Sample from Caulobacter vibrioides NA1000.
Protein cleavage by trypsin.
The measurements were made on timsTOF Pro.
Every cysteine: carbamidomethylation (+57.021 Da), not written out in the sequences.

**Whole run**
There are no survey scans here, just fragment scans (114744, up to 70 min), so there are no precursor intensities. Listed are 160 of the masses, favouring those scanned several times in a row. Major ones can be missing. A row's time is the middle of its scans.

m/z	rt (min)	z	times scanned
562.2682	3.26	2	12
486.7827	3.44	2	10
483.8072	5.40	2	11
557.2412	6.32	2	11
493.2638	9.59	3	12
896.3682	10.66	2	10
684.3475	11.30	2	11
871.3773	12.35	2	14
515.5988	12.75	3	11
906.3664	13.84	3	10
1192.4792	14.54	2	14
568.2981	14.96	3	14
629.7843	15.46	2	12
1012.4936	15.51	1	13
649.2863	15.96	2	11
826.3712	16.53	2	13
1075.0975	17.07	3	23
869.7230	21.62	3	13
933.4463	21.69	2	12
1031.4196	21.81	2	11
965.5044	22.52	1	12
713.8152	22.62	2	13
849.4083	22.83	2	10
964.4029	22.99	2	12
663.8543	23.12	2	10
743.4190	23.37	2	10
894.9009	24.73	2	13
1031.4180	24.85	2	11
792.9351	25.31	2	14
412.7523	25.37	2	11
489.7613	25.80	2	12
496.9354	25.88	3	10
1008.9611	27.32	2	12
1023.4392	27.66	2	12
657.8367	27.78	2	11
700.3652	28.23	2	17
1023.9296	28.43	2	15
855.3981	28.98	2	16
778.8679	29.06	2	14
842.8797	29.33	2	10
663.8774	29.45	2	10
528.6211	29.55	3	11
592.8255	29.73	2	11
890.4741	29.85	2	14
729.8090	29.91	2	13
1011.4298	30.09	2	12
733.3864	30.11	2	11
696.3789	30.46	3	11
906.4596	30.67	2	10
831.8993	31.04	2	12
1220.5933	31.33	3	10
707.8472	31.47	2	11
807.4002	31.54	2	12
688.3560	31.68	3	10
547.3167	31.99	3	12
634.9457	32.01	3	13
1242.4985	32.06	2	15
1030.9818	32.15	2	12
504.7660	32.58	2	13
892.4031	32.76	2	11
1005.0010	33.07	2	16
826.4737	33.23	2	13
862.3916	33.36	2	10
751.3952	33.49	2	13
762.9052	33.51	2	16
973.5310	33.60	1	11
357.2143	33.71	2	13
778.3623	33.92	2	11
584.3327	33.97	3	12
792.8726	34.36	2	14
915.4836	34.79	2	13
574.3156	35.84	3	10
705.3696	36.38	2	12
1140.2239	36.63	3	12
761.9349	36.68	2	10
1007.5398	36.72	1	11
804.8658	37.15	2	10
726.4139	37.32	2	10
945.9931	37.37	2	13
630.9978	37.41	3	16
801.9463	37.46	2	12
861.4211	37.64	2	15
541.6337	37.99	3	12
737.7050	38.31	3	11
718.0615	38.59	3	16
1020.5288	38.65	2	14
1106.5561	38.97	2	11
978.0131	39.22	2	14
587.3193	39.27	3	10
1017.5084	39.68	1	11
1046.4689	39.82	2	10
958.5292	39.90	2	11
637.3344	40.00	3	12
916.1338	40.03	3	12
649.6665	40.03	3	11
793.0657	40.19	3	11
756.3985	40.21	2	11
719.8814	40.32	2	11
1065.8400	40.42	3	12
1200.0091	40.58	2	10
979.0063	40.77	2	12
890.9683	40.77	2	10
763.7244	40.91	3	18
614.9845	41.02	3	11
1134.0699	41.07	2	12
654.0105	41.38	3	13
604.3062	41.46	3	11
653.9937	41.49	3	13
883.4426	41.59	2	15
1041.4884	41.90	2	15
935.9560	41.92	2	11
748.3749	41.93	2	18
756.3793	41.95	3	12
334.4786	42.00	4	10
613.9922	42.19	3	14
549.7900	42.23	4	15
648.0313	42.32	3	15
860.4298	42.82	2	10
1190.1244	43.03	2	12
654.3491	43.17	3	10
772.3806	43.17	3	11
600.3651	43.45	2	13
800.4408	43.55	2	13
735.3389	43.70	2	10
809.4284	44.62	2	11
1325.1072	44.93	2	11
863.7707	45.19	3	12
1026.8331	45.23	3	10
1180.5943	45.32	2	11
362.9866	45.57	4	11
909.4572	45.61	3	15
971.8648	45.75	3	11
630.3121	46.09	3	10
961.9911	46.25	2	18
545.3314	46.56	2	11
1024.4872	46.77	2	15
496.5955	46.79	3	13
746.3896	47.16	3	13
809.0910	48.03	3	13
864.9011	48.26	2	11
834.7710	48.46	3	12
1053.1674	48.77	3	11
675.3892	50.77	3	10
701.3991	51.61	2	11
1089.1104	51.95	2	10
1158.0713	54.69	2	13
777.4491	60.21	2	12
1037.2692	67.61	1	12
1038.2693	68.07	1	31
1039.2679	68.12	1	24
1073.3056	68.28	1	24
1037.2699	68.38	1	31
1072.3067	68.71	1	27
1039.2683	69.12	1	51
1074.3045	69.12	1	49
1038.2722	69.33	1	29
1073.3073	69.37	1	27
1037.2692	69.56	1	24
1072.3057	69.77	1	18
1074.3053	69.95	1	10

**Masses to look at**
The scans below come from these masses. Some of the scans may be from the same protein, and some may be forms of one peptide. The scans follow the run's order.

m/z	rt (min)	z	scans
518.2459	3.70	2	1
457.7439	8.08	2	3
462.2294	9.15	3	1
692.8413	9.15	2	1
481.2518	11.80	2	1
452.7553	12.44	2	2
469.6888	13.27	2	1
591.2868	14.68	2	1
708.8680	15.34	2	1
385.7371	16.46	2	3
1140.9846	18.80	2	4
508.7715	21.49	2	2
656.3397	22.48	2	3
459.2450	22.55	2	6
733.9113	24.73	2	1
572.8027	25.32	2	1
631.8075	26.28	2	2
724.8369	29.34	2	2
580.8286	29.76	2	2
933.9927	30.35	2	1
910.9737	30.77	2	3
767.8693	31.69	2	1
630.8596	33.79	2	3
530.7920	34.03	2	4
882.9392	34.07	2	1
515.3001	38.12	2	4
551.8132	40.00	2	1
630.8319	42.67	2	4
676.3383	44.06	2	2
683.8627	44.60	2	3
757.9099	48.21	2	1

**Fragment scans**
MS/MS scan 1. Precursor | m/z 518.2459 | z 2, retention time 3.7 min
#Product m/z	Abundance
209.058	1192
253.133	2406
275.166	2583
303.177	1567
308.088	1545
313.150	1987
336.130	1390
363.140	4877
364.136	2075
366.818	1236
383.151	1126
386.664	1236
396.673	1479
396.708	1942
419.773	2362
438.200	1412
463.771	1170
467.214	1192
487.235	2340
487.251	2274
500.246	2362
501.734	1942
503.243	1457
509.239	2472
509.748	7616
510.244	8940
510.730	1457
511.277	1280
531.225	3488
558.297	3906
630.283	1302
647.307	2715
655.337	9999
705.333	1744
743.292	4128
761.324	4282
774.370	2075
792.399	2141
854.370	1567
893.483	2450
Best hit: QDHPAPDGAK (99%)
From: Non-motile and phage-resistance protein (pleC, P37894)
Fragment ions: y3 = 275.166, b3-H2O = 363.140, y8++ = 396.708, int. PAPDG = 438.200, y5 = 487.251, precursor-H2O++ = 509.239, b5-H2O = 531.225, y6 = 558.297, y7 = 655.337, b7 = 761.324, y8 = 792.399

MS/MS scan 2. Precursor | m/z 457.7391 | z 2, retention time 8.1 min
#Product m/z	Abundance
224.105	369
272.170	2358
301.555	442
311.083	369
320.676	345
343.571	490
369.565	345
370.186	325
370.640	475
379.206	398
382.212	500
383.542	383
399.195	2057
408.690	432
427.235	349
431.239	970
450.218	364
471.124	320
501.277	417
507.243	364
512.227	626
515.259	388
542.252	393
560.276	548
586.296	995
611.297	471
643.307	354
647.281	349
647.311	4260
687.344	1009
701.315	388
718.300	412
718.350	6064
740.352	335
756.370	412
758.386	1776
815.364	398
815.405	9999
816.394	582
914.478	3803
Best hit: VPASEQGAR (99%)
From: Non-motile and phage-resistance protein (pleC, P37894)
Fragment ions: y8-H2O++ = 399.195, y4 = 431.239, y5 = 560.276, y6 = 647.311, y7-NH3 = 701.315, y7 = 718.350, b8 = 740.352, y8 = 815.405

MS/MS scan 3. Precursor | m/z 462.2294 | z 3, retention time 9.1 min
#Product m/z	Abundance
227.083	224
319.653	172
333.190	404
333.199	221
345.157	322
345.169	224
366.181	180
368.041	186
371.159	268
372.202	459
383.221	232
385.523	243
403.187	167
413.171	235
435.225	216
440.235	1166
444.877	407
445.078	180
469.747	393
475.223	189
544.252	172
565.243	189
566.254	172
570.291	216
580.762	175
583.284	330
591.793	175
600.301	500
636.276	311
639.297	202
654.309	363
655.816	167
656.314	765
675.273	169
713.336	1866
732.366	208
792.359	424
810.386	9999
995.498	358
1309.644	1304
Best hit: GQGFGKPGSEGHAR (99%)
From: Non-motile and phage-resistance protein (pleC, P37894)
Fragment ions: y6-H2O++ = 319.653, int. PGSE = 371.159, y3 = 383.221, y4 = 440.235, y9++ = 469.747, y12-NH3++ = 591.793, y12++ = 600.301, y6-NH3 = 639.297, y13-NH3++ = 655.816, y6 = 656.314, y7 = 713.336, y8 = 810.386, y10 = 995.498, y13-H2O = 1309.644

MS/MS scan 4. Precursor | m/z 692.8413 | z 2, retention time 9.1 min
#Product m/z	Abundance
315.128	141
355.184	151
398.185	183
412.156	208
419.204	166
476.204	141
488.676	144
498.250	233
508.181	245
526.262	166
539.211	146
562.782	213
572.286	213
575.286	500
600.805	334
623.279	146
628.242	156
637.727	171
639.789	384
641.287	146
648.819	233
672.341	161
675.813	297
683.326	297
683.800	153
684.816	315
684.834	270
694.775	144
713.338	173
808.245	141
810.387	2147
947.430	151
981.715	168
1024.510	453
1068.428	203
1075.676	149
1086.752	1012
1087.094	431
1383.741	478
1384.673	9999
Best hit: GQGFGKPGSEGHAR (60%)
From: Non-motile and phage-resistance protein (pleC, P37894), if the peptide is right
Fragment ions: y10++ = 498.250, y11-H2O++ = 562.782, b6 = 575.286, b7 = 672.341, y7 = 713.338, y8 = 810.387

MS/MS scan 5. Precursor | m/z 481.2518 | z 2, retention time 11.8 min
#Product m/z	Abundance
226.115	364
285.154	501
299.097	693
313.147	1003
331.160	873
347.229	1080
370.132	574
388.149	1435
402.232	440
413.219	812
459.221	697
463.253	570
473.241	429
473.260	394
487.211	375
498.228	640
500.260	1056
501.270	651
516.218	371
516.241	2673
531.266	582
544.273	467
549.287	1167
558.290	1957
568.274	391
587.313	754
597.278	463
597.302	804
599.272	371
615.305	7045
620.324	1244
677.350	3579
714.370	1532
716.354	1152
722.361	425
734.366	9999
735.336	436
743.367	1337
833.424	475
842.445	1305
Best hit: no peptide assigned

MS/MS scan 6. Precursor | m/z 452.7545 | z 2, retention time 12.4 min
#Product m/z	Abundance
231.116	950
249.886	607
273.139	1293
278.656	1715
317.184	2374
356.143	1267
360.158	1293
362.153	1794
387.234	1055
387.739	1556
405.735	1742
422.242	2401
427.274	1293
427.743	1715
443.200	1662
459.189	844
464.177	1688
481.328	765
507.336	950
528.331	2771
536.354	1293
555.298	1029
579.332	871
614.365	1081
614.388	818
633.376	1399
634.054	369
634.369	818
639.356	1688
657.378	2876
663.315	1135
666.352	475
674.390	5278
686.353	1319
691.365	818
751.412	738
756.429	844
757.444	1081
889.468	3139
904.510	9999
Best hit: MVETIRR (90%)
From: Omega-aminotransferase (aptA, Q9A3Q9)
Fragment ions: b2 = 231.116, b3 = 360.158, y6++ = 387.234, y3-NH3 = 427.274, b4-H2O = 443.200, y4-NH3 = 528.331, y5-NH3 = 657.378, y5 = 674.390, y6-NH3 = 756.429, precursor = 904.510

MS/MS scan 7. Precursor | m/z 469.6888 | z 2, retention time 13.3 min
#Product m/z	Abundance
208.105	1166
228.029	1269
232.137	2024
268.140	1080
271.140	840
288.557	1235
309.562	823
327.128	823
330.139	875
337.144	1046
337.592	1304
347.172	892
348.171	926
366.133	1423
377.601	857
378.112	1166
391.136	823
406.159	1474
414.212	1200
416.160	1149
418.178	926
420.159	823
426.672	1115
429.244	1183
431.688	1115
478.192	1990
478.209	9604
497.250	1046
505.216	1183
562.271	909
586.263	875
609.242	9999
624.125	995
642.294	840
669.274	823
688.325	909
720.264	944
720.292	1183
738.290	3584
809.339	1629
Best hit: EAEMMDGR (99%)
From: Non-motile and phage-resistance protein (pleC, P37894)
Fragment ions: y2 = 232.137, y3-NH3 = 330.139, y3 = 347.172, int. MMD = 378.112, y4 = 478.209, y5 = 609.242, y6-H2O = 720.292, y6 = 738.290, y7 = 809.339

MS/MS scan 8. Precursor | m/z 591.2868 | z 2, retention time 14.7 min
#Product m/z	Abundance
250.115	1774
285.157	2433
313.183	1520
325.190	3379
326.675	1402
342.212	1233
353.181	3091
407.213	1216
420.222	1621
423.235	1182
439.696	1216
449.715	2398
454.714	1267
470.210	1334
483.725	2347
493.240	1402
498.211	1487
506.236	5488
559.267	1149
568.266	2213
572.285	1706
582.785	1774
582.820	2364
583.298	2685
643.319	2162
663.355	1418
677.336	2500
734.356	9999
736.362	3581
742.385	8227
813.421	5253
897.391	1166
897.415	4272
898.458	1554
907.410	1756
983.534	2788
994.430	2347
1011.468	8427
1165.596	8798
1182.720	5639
Best hit: GINYGCDKVR (90%)
From: Nodulation protein N (CCNA_00991, A0A0H3C8C7)
Fragment ions: b3 = 285.157, y8++ = 506.236, precursor-NH3++ = 582.785, y5 = 677.336, y6 = 734.356, y7 = 897.415, y8-NH3 = 994.430, y8 = 1011.468

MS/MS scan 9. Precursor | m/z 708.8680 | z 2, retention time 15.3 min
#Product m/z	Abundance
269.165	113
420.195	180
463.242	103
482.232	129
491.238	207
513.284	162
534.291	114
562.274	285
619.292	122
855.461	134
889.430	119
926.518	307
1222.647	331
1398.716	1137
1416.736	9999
Best hit: HGGPAAAGPTAPSAVR (90%)
From: Non-motile and phage-resistance protein (pleC, P37894)
Fragment ions: b5 = 420.195, a6 = 463.242, b6 = 491.238, b7 = 562.274, b8 = 619.292, y9 = 855.461, y10 = 926.518, y14 = 1222.647, precursor = 1416.736

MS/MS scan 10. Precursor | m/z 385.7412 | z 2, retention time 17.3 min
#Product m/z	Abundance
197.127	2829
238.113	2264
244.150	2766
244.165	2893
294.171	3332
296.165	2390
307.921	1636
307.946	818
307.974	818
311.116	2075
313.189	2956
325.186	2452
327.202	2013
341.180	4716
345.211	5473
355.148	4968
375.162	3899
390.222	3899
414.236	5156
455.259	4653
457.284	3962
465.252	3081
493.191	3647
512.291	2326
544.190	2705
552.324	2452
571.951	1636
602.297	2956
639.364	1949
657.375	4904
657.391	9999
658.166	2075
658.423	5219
Best hit: LAQITPK (55%)
From: Omega-aminotransferase (aptA, Q9A3Q9), if the peptide is right
Fragment ions: y2 = 244.165, b3-NH3 = 296.165, b3 = 313.189, y3-H2O = 327.202, y3 = 345.211, int. AQIT = 414.236, y6 = 657.391

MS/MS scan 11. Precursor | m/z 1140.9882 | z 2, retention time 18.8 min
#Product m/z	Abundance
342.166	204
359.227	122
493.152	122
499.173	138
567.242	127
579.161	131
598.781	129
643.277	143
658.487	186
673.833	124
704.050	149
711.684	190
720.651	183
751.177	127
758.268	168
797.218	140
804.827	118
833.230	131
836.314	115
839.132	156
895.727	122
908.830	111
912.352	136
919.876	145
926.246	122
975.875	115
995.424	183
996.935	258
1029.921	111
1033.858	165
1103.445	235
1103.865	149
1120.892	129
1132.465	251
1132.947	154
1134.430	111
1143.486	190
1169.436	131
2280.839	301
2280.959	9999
Best hit: no confident match

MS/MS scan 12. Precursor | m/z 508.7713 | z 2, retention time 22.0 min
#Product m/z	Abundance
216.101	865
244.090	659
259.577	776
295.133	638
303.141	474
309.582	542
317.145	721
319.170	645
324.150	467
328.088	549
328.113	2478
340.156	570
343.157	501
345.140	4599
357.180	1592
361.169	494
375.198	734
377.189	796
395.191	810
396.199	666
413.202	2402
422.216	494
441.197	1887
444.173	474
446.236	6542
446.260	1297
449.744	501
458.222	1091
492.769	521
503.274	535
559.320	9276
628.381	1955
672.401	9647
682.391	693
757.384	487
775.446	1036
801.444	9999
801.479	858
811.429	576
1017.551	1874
Best hit: TNELIAEAR (99%)
From: 1-acyl-sn-glycerol-3-phosphate acyltransferase (CCNA_01932, A0A0H3C7S4)
Fragment ions: b2 = 216.101, int. NE = 244.090, a3 = 317.145, b3-NH3 = 328.113, b3 = 345.140, y3 = 375.198, b4-NH3 = 441.197, y4 = 446.236, b4 = 458.222, y5 = 559.320, y6 = 672.401, y7 = 801.444

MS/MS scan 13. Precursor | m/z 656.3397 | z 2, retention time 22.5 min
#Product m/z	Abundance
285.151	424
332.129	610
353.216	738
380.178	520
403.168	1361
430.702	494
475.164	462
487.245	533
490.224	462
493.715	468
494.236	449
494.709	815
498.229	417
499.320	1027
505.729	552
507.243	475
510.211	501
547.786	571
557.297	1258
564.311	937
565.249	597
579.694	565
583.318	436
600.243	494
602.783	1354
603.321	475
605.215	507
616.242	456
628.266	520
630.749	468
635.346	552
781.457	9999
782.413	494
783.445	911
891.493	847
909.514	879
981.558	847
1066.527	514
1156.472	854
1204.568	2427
Best hit: EAMAQPGGAPLAAK (90%)
From: Non-motile and phage-resistance protein (pleC, P37894)
Fragment ions: b3 = 332.129, int. APLA = 353.216, b4 = 403.168, y5 = 499.320, y12-NH3++ = 547.786, b6 = 628.266, y9 = 781.457, y10 = 909.514

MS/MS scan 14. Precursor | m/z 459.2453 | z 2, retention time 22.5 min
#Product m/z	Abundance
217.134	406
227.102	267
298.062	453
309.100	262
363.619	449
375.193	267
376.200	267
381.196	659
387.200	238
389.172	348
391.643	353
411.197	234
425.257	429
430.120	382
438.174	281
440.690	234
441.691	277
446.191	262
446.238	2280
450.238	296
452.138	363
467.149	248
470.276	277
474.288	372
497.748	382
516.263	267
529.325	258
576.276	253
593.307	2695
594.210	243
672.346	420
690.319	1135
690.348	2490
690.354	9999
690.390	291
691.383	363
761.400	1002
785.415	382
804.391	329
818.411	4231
Best hit: VGAPFAAER (99%)
From: Omega-aminotransferase (aptA, Q9A3Q9)
Fragment ions: y3 = 375.193, y7++ = 381.196, int. APFA = 387.200, y4 = 446.238, precursor-H2O++ = 450.238, y5-NH3 = 576.276, y5 = 593.307, y6-H2O = 672.346, y6 = 690.354, y7 = 761.400, y8 = 818.411

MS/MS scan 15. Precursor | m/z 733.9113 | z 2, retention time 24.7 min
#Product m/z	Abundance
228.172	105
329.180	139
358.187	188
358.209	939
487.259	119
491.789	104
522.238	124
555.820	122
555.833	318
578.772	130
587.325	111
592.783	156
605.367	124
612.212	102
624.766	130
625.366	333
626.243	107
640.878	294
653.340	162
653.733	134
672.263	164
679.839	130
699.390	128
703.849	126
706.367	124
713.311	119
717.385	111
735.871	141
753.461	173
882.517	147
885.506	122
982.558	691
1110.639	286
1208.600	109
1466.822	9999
Best hit: GEAVKPSVLVEPGGK (99%)
From: 1-acyl-sn-glycerol-3-phosphate acyltransferase (CCNA_01932, A0A0H3C7S4)
Fragment ions: y4 = 358.209, y5 = 487.259, y10++ = 491.789, y11++ = 555.833, y12++ = 605.367, y13++ = 640.878, y7 = 699.390, y9 = 885.506, y10 = 982.558, y11 = 1110.639, precursor = 1466.822

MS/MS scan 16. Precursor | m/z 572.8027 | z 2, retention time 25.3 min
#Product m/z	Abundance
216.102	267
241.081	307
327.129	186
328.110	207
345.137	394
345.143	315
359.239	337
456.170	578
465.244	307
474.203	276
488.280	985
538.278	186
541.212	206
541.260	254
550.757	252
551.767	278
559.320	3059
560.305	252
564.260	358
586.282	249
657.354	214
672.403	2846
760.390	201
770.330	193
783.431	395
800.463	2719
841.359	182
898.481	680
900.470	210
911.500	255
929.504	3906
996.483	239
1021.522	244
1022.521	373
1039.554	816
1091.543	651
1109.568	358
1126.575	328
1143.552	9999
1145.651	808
Best hit: SQEQLAELAR (99%)
From: Non-motile and phage-resistance protein (pleC, P37894)
Fragment ions: b3-H2O = 327.129, b3-NH3 = 328.110, b3 = 345.143, y3 = 359.239, b4-NH3 = 456.170, y4 = 488.280, y5 = 559.320, b5 = 586.282, y6 = 672.403, y7-NH3 = 783.431, y7 = 800.463, y8-H2O = 911.500, y8 = 929.504, y9-H2O = 1039.554

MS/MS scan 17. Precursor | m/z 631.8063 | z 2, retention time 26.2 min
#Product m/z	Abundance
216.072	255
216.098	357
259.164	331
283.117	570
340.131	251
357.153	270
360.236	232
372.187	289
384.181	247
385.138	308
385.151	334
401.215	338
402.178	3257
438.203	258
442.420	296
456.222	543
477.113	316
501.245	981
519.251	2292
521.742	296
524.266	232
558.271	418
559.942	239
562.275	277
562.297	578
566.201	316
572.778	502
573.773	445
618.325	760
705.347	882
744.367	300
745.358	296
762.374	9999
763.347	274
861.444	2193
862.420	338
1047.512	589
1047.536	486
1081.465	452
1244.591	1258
Best hit: TNWVGSVGETGR (99%)
From: Non-motile and phage-resistance protein (pleC, P37894)
Fragment ions: b2 = 216.098, b3-NH3 = 385.151, b3 = 402.178, b4 = 501.245, y5 = 519.251, y10++ = 524.266, b5 = 558.271, y11-NH3++ = 572.778, y6 = 618.325, y7 = 705.347, b7 = 744.367, y8-NH3 = 745.358, y8 = 762.374, y9 = 861.444, y10 = 1047.512

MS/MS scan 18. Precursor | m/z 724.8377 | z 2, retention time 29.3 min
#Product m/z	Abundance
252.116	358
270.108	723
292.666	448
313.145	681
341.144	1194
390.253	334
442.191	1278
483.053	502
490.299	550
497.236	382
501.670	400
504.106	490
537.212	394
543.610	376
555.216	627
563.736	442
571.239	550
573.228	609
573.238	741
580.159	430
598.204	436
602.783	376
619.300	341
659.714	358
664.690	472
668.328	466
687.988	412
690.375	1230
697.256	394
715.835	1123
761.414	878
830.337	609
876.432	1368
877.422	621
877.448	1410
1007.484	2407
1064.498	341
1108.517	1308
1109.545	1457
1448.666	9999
Best hit: DPGATMDAAETTLR (99%)
From: Non-motile and phage-resistance protein (pleC, P37894)
Fragment ions: b3 = 270.108, b4 = 341.144, b5 = 442.191, y4 = 490.299, b6-H2O = 555.216, int. PGATMD = 573.228, b6 = 573.238, y6 = 690.375, precursor-H2O++ = 715.835, y7 = 761.414, b9 = 830.337, y8 = 876.432, y9 = 1007.484, y10 = 1108.517, precursor = 1448.666

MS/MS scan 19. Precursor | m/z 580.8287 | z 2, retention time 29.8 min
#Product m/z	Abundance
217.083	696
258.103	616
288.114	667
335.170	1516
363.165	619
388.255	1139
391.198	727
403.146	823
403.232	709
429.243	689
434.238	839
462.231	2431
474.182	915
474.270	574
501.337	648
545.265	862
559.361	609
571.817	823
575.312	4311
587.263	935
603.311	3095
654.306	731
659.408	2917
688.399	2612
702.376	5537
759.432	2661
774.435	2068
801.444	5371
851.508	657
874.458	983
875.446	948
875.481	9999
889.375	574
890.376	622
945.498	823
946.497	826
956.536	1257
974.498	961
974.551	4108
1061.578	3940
Best hit: VSVTDTGIGIAK (99%)
From: Non-motile and phage-resistance protein (pleC, P37894)
Fragment ions: y4 = 388.255, y9-H2O++ = 429.243, y5 = 501.337, precursor-H2O++ = 571.817, y7 = 659.408, y8 = 774.435, y9 = 875.481, y10-H2O = 956.536, y10 = 974.551, y11 = 1061.578
Another precursor seems to contribute: TDADALLDTAR/2 at m/z 581.29, with b2 = 217.083, b4 = 403.146, y4 = 462.231, b5 = 474.182, y5 = 575.312, b6 = 587.263, y6 = 688.399, y7 = 759.432, y8 = 874.458, y9 = 945.498

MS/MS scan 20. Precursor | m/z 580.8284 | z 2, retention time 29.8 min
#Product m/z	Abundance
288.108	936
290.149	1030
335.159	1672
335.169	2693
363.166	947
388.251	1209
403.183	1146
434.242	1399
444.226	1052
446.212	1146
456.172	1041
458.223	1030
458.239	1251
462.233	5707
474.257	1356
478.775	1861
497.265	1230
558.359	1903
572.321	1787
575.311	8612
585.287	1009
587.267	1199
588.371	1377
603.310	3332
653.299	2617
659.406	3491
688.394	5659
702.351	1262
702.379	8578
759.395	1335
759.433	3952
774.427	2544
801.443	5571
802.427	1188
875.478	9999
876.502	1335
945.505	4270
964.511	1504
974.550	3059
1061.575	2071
The same precursor as scan 19 and at about the same time. The peaks in common include scan 19's y4, y7, y8, y9, y10 and y11.
Best hit: VSVTDTGIGIAK (99%)
From: Non-motile and phage-resistance protein (pleC, P37894)
Fragment ions: y4 = 388.251, int. SVTD = 403.183, y10-H2O++ = 478.775, y6 = 558.359, precursor-NH3++ = 572.321, b6-H2O = 585.287, y7 = 659.406, y8 = 774.427, y9 = 875.478, y10 = 974.550, y11 = 1061.575
Another precursor seems to contribute: TDADALLDTAR/2 at m/z 581.29, with y5 = 575.311, b6 = 587.267, y6 = 688.394, y7 = 759.433

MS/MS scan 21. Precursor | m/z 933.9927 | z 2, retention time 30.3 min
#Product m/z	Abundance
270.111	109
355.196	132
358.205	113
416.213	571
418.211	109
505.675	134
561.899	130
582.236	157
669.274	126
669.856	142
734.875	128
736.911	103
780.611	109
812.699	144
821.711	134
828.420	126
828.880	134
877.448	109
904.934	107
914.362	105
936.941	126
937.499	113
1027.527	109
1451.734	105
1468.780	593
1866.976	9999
Best hit: LVADPEKGESGALALPDGK (60%)
From: Non-motile and phage-resistance protein (pleC, P37894), if the peptide is right
Fragment ions: y4 = 416.213, b14++ = 669.856, y15++ = 734.875, y18++ = 877.448, y15-NH3 = 1451.734, y15 = 1468.780, precursor = 1866.976

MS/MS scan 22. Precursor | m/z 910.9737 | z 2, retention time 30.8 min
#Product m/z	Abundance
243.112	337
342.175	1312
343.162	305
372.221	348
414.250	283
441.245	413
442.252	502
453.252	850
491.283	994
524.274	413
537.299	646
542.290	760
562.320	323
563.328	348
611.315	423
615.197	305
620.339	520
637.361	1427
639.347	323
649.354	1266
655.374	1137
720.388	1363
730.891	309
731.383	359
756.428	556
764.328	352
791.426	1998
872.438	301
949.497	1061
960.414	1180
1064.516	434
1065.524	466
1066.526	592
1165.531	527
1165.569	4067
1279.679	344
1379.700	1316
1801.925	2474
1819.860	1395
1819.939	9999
Best hit: TSAQGAKQ(+0.98)VAASASTARSK (30%); else TSAQ(+0.98)GAKQVAASASTARSK (25%)
The doubt is over which residue is modified.
From: Globin-coupled sensor protein (CA606_11430, A0A290MSR6), if the peptide is right
Fragment ions for the first candidate: y5 = 562.320, y6 = 649.354, y7 = 720.388, b9 = 872.438, y10 = 949.497

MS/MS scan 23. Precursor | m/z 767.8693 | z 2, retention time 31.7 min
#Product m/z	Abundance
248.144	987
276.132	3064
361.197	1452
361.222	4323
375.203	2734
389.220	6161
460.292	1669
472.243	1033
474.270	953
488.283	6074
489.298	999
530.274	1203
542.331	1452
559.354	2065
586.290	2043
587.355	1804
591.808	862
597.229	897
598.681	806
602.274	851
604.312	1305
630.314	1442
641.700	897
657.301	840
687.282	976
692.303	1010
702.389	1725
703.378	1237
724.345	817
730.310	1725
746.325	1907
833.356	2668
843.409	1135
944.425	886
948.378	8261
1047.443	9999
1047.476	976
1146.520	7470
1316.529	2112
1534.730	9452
Best hit: FGAIVVDSCGGPEAR (99%)
From: 1-acyl-sn-glycerol-3-phosphate acyltransferase (CCNA_01932, A0A0H3C7S4)
Fragment ions: b3 = 276.132, a4 = 361.222, y3 = 375.203, b4 = 389.220, a5 = 460.292, y4 = 472.243, b5 = 488.283, y6 = 586.290, b6 = 587.355, y12++ = 630.314, y13-NH3++ = 657.301, b7 = 702.389, y7 = 746.325, y8 = 833.356, y9 = 948.378, y10 = 1047.443, y11 = 1146.520, precursor = 1534.730

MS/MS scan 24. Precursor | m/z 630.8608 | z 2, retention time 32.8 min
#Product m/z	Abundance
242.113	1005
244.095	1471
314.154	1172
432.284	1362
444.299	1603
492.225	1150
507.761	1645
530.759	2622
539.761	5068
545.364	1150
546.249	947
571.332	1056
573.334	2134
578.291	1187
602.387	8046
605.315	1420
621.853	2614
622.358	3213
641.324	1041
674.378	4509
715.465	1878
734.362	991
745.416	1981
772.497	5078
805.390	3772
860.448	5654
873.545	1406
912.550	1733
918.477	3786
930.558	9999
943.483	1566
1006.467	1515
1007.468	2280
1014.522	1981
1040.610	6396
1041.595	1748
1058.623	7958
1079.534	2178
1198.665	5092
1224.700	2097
Best hit: TTQGTGLGLALTK (99%)
From: Non-motile and phage-resistance protein (pleC, P37894)
Fragment ions: y4 = 432.284, y5 = 545.364, b6 = 546.249, y12-H2O++ = 571.332, y6 = 602.387, precursor-H2O++ = 621.853, precursor-NH3++ = 622.358, b7-H2O = 641.324, y7 = 715.465, y8 = 772.497, y9 = 873.545, y10-H2O = 912.550, y10 = 930.558, y11-H2O = 1040.610, y11-NH3 = 1041.595, y11 = 1058.623

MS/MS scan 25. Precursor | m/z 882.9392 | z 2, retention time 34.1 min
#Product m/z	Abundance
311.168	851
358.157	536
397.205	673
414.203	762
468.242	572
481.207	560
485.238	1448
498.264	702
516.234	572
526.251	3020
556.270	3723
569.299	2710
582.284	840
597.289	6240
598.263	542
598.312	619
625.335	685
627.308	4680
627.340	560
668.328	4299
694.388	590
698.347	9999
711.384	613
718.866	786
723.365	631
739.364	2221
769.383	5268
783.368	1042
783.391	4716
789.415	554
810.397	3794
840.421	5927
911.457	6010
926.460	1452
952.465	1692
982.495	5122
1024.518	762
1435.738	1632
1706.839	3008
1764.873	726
Best hit: none found

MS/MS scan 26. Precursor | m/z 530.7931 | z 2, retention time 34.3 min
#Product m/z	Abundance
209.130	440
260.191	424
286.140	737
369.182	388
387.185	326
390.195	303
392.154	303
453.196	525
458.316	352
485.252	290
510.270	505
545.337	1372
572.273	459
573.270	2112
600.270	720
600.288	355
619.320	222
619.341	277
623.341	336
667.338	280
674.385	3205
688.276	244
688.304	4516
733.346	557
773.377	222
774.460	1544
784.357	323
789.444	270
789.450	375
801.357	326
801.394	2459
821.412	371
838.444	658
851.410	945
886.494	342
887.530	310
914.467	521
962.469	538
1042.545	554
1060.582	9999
Best hit: RDPFGDLIK (99%)
From: Non-motile and phage-resistance protein (pleC, P37894)
Fragment ions: int. GDL = 286.140, b3 = 369.182, y5 = 545.337, b5 = 573.270, y6-H2O = 674.385, b6 = 688.304, b7-NH3 = 784.357, y7 = 789.450, b7 = 801.394, b8 = 914.467, precursor = 1060.582

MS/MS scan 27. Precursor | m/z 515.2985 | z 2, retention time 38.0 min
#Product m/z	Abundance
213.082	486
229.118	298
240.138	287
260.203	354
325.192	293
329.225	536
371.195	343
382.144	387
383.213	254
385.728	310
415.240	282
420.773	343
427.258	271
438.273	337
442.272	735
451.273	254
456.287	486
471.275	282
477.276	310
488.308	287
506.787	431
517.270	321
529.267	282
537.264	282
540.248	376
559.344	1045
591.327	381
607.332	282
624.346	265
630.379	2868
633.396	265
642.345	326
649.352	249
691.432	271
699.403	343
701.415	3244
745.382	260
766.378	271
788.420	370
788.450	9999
Best hit: AGLSAAADLLK (99%)
From: Non-motile and phage-resistance protein (pleC, P37894)
Fragment ions: int. DL = 229.118, int. AADL = 371.195, y8-H2O++ = 385.728, y9-H2O++ = 442.272, y9++ = 451.273, y4-NH3 = 471.275, y4 = 488.308, precursor-NH3++ = 506.787, y5 = 559.344, y6 = 630.379, y7 = 701.415, y8 = 788.450

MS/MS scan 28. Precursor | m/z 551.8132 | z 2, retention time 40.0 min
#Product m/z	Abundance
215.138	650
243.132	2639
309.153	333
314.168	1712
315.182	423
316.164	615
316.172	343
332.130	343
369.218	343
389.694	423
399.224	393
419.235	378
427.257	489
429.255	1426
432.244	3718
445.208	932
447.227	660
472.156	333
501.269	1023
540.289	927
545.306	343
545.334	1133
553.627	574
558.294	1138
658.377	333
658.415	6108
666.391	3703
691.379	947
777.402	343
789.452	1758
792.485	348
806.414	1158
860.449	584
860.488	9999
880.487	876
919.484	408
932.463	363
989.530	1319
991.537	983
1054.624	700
Best hit: LEAMLLVADK (99%)
From: ATP-dependent protease subunit HslV (hslV, Q9A239)
Fragment ions: a2 = 215.138, b2 = 243.132, b3 = 314.168, int. LVAD = 399.224, int. AMLL = 429.255, y4 = 432.244, b4 = 445.208, b5-H2O = 540.289, y5 = 545.334, b5 = 558.294, y6 = 658.415, y7 = 789.452, y8 = 860.488, y9 = 989.530

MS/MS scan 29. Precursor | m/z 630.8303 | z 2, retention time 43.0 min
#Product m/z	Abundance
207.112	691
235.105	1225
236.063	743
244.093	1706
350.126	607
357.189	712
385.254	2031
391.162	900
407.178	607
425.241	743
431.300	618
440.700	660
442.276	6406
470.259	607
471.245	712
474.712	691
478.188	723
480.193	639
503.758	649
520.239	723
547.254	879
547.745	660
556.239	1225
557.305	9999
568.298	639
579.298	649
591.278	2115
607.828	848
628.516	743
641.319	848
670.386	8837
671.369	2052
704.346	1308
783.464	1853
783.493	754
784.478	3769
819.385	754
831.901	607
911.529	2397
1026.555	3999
Best hit: SM(+15.99)DKISPTLPR (90%)
From: Monofunctional biosynthetic peptidoglycan transglycosylase (B7Z12_09780, A0A258D776)
Fragment ions: y3 = 385.254, int. M(+15.99)DK = 391.162, b5 = 591.278, y6 = 670.386, y7 = 783.464

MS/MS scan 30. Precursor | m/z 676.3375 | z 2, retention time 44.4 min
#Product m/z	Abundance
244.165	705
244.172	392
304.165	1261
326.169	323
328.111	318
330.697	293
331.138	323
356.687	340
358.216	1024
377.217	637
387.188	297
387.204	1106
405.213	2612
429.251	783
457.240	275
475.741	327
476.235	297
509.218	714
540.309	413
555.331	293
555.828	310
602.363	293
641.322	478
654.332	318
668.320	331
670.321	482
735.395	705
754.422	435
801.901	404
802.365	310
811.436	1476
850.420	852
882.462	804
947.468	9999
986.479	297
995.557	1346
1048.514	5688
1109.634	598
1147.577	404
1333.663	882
Best hit: FGVTPDLICMAK (99%)
From: Omega-aminotransferase (aptA, Q9A3Q9)
Fragment ions: b3 = 304.165, int. PDL = 326.169, a4 = 377.217, b4-H2O = 387.204, b4 = 405.213, y4 = 509.218, y6 = 735.395, y7 = 850.420, y8 = 947.468, y9 = 1048.514, y10 = 1147.577
Another precursor seems to contribute: MLILAGLGNPEPK/2 at m/z 676.88, with y2 = 244.165, b3 = 358.216, y6 = 641.322, y8 = 811.436, y9 = 882.462, y10 = 995.557

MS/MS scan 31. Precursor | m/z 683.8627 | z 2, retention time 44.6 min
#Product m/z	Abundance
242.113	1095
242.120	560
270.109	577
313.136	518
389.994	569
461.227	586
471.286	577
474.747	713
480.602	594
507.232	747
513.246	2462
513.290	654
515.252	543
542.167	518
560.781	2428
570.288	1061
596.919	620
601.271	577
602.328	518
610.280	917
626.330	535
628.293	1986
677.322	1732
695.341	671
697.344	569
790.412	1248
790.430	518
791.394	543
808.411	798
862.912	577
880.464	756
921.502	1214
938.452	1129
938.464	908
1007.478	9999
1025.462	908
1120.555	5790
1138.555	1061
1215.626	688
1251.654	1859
Best hit: TASAPAEPAAASLLP (90%)
From: 1-acyl-sn-glycerol-3-phosphate acyltransferase (CCNA_01932, A0A0H3C7S4)
Fragment ions: b3-H2O = 242.113, b7-H2O = 610.280, b7 = 628.293, y10-H2O = 921.502, b11 = 938.452, b12-H2O = 1007.478, b13-H2O = 1120.555, b13 = 1138.555, b14 = 1251.654

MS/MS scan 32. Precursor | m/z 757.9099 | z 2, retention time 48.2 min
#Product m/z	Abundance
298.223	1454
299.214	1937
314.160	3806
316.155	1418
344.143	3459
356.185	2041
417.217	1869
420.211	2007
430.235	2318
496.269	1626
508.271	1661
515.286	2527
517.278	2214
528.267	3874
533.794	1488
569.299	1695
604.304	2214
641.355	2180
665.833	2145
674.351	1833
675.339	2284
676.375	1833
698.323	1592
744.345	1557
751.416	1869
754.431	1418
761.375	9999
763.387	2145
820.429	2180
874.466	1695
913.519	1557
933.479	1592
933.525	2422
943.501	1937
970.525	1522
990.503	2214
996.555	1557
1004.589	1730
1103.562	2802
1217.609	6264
Best hit: ALIDLDLSAEDIAR (90%)
From: ATP-dependent protease subunit HslV (hslV, Q9A239)
Fragment ions: b6 = 641.355, y12++ = 665.833, y6 = 674.351, y7-NH3 = 744.345, b7 = 754.431, y7 = 761.375, y8 = 874.466, y11 = 1217.609

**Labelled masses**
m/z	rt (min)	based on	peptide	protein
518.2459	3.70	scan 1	QDHPAPDGAK	pleC
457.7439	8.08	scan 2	VPASEQGAR	pleC
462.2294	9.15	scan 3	GQGFGKPGSEGHAR	pleC
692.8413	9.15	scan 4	GQGFGKPGSEGHAR (uncertain)	pleC, if the peptide is right
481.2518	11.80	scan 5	not assigned	-
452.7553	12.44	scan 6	MVETIRR	aptA
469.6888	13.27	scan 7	EAEMMDGR	pleC
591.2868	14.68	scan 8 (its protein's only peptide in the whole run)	GINYGCDKVR	Nodulation protein N (A0A0H3C8C7) (rests on one peptide)
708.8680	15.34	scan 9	HGGPAAAGPTAPSAVR	pleC
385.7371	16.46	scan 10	LAQITPK (uncertain)	aptA, if the peptide is right
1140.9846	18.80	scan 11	not assigned	-
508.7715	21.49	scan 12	TNELIAEAR	1-acyl-sn-glycerol-3-phosphate acyltransferase (A0A0H3C7S4)
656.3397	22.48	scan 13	EAMAQPGGAPLAAK	pleC
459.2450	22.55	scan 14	VGAPFAAER	aptA
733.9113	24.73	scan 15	GEAVKPSVLVEPGGK	1-acyl-sn-glycerol-3-phosphate acyltransferase (A0A0H3C7S4)
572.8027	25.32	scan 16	SQEQLAELAR	pleC
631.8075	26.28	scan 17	TNWVGSVGETGR	pleC
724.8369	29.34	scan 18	DPGATMDAAETTLR	pleC
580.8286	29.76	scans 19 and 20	VSVTDTGIGIAK	pleC
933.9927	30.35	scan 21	LVADPEKGESGALALPDGK (uncertain)	pleC, if the peptide is right
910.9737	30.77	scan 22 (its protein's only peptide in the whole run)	TSAQGAKQ(+0.98)VAASASTARSK (only a guess)	Globin-coupled sensor protein (A0A290MSR6), if the peptide is right (rests on one peptide)
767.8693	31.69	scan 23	FGAIVVDSCGGPEAR	1-acyl-sn-glycerol-3-phosphate acyltransferase (A0A0H3C7S4)
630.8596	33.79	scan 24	TTQGTGLGLALTK	pleC
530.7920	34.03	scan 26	RDPFGDLIK	pleC
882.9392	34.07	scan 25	not assigned	-
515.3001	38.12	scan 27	AGLSAAADLLK	pleC
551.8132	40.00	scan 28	LEAMLLVADK	hslV
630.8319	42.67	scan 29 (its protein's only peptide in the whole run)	SM(+15.99)DKISPTLPR	Monofunctional biosynthetic peptidoglycan transglycosylase (A0A258D776) (rests on one peptide)
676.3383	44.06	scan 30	FGVTPDLICMAK	aptA
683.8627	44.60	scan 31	TASAPAEPAAASLLP	1-acyl-sn-glycerol-3-phosphate acyltransferase (A0A0H3C7S4)
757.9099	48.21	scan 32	ALIDLDLSAEDIAR	hslV

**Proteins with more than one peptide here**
- Scans 1, 2, 3, 7, 9, 13, 16, 17, 18, 19, 20, 24, 26 and 27: 13 peptides of Non-motile and phage-resistance protein (pleC, P37894). These scans cover residues 4-19, 56-69, 86-96, 98-111, 153-164, 397-405, 413-426, 508-517, 521-528, 576-585, 748-768 and 788-800 of its 842 residues. Scans 4 and 21 may belong here too.
- Scans 6, 14 and 30: 3 peptides of Omega-aminotransferase (aptA, Q9A3Q9). These scans cover residues 261-281 and 427-433 of its 439 residues. Scan 10 may belong here too.
- Scans 12, 15, 23 and 31: 4 peptides of 1-acyl-sn-glycerol-3-phosphate acyltransferase (CCNA_01932, A0A0H3C7S4). These scans cover residues 118-132, 233-256 and 258-272 of its 272 residues.
- Scans 28 and 32: 2 peptides of ATP-dependent protease subunit HslV (hslV, Q9A239). These scans cover residues 104-113 and 153-166 of its 188 residues.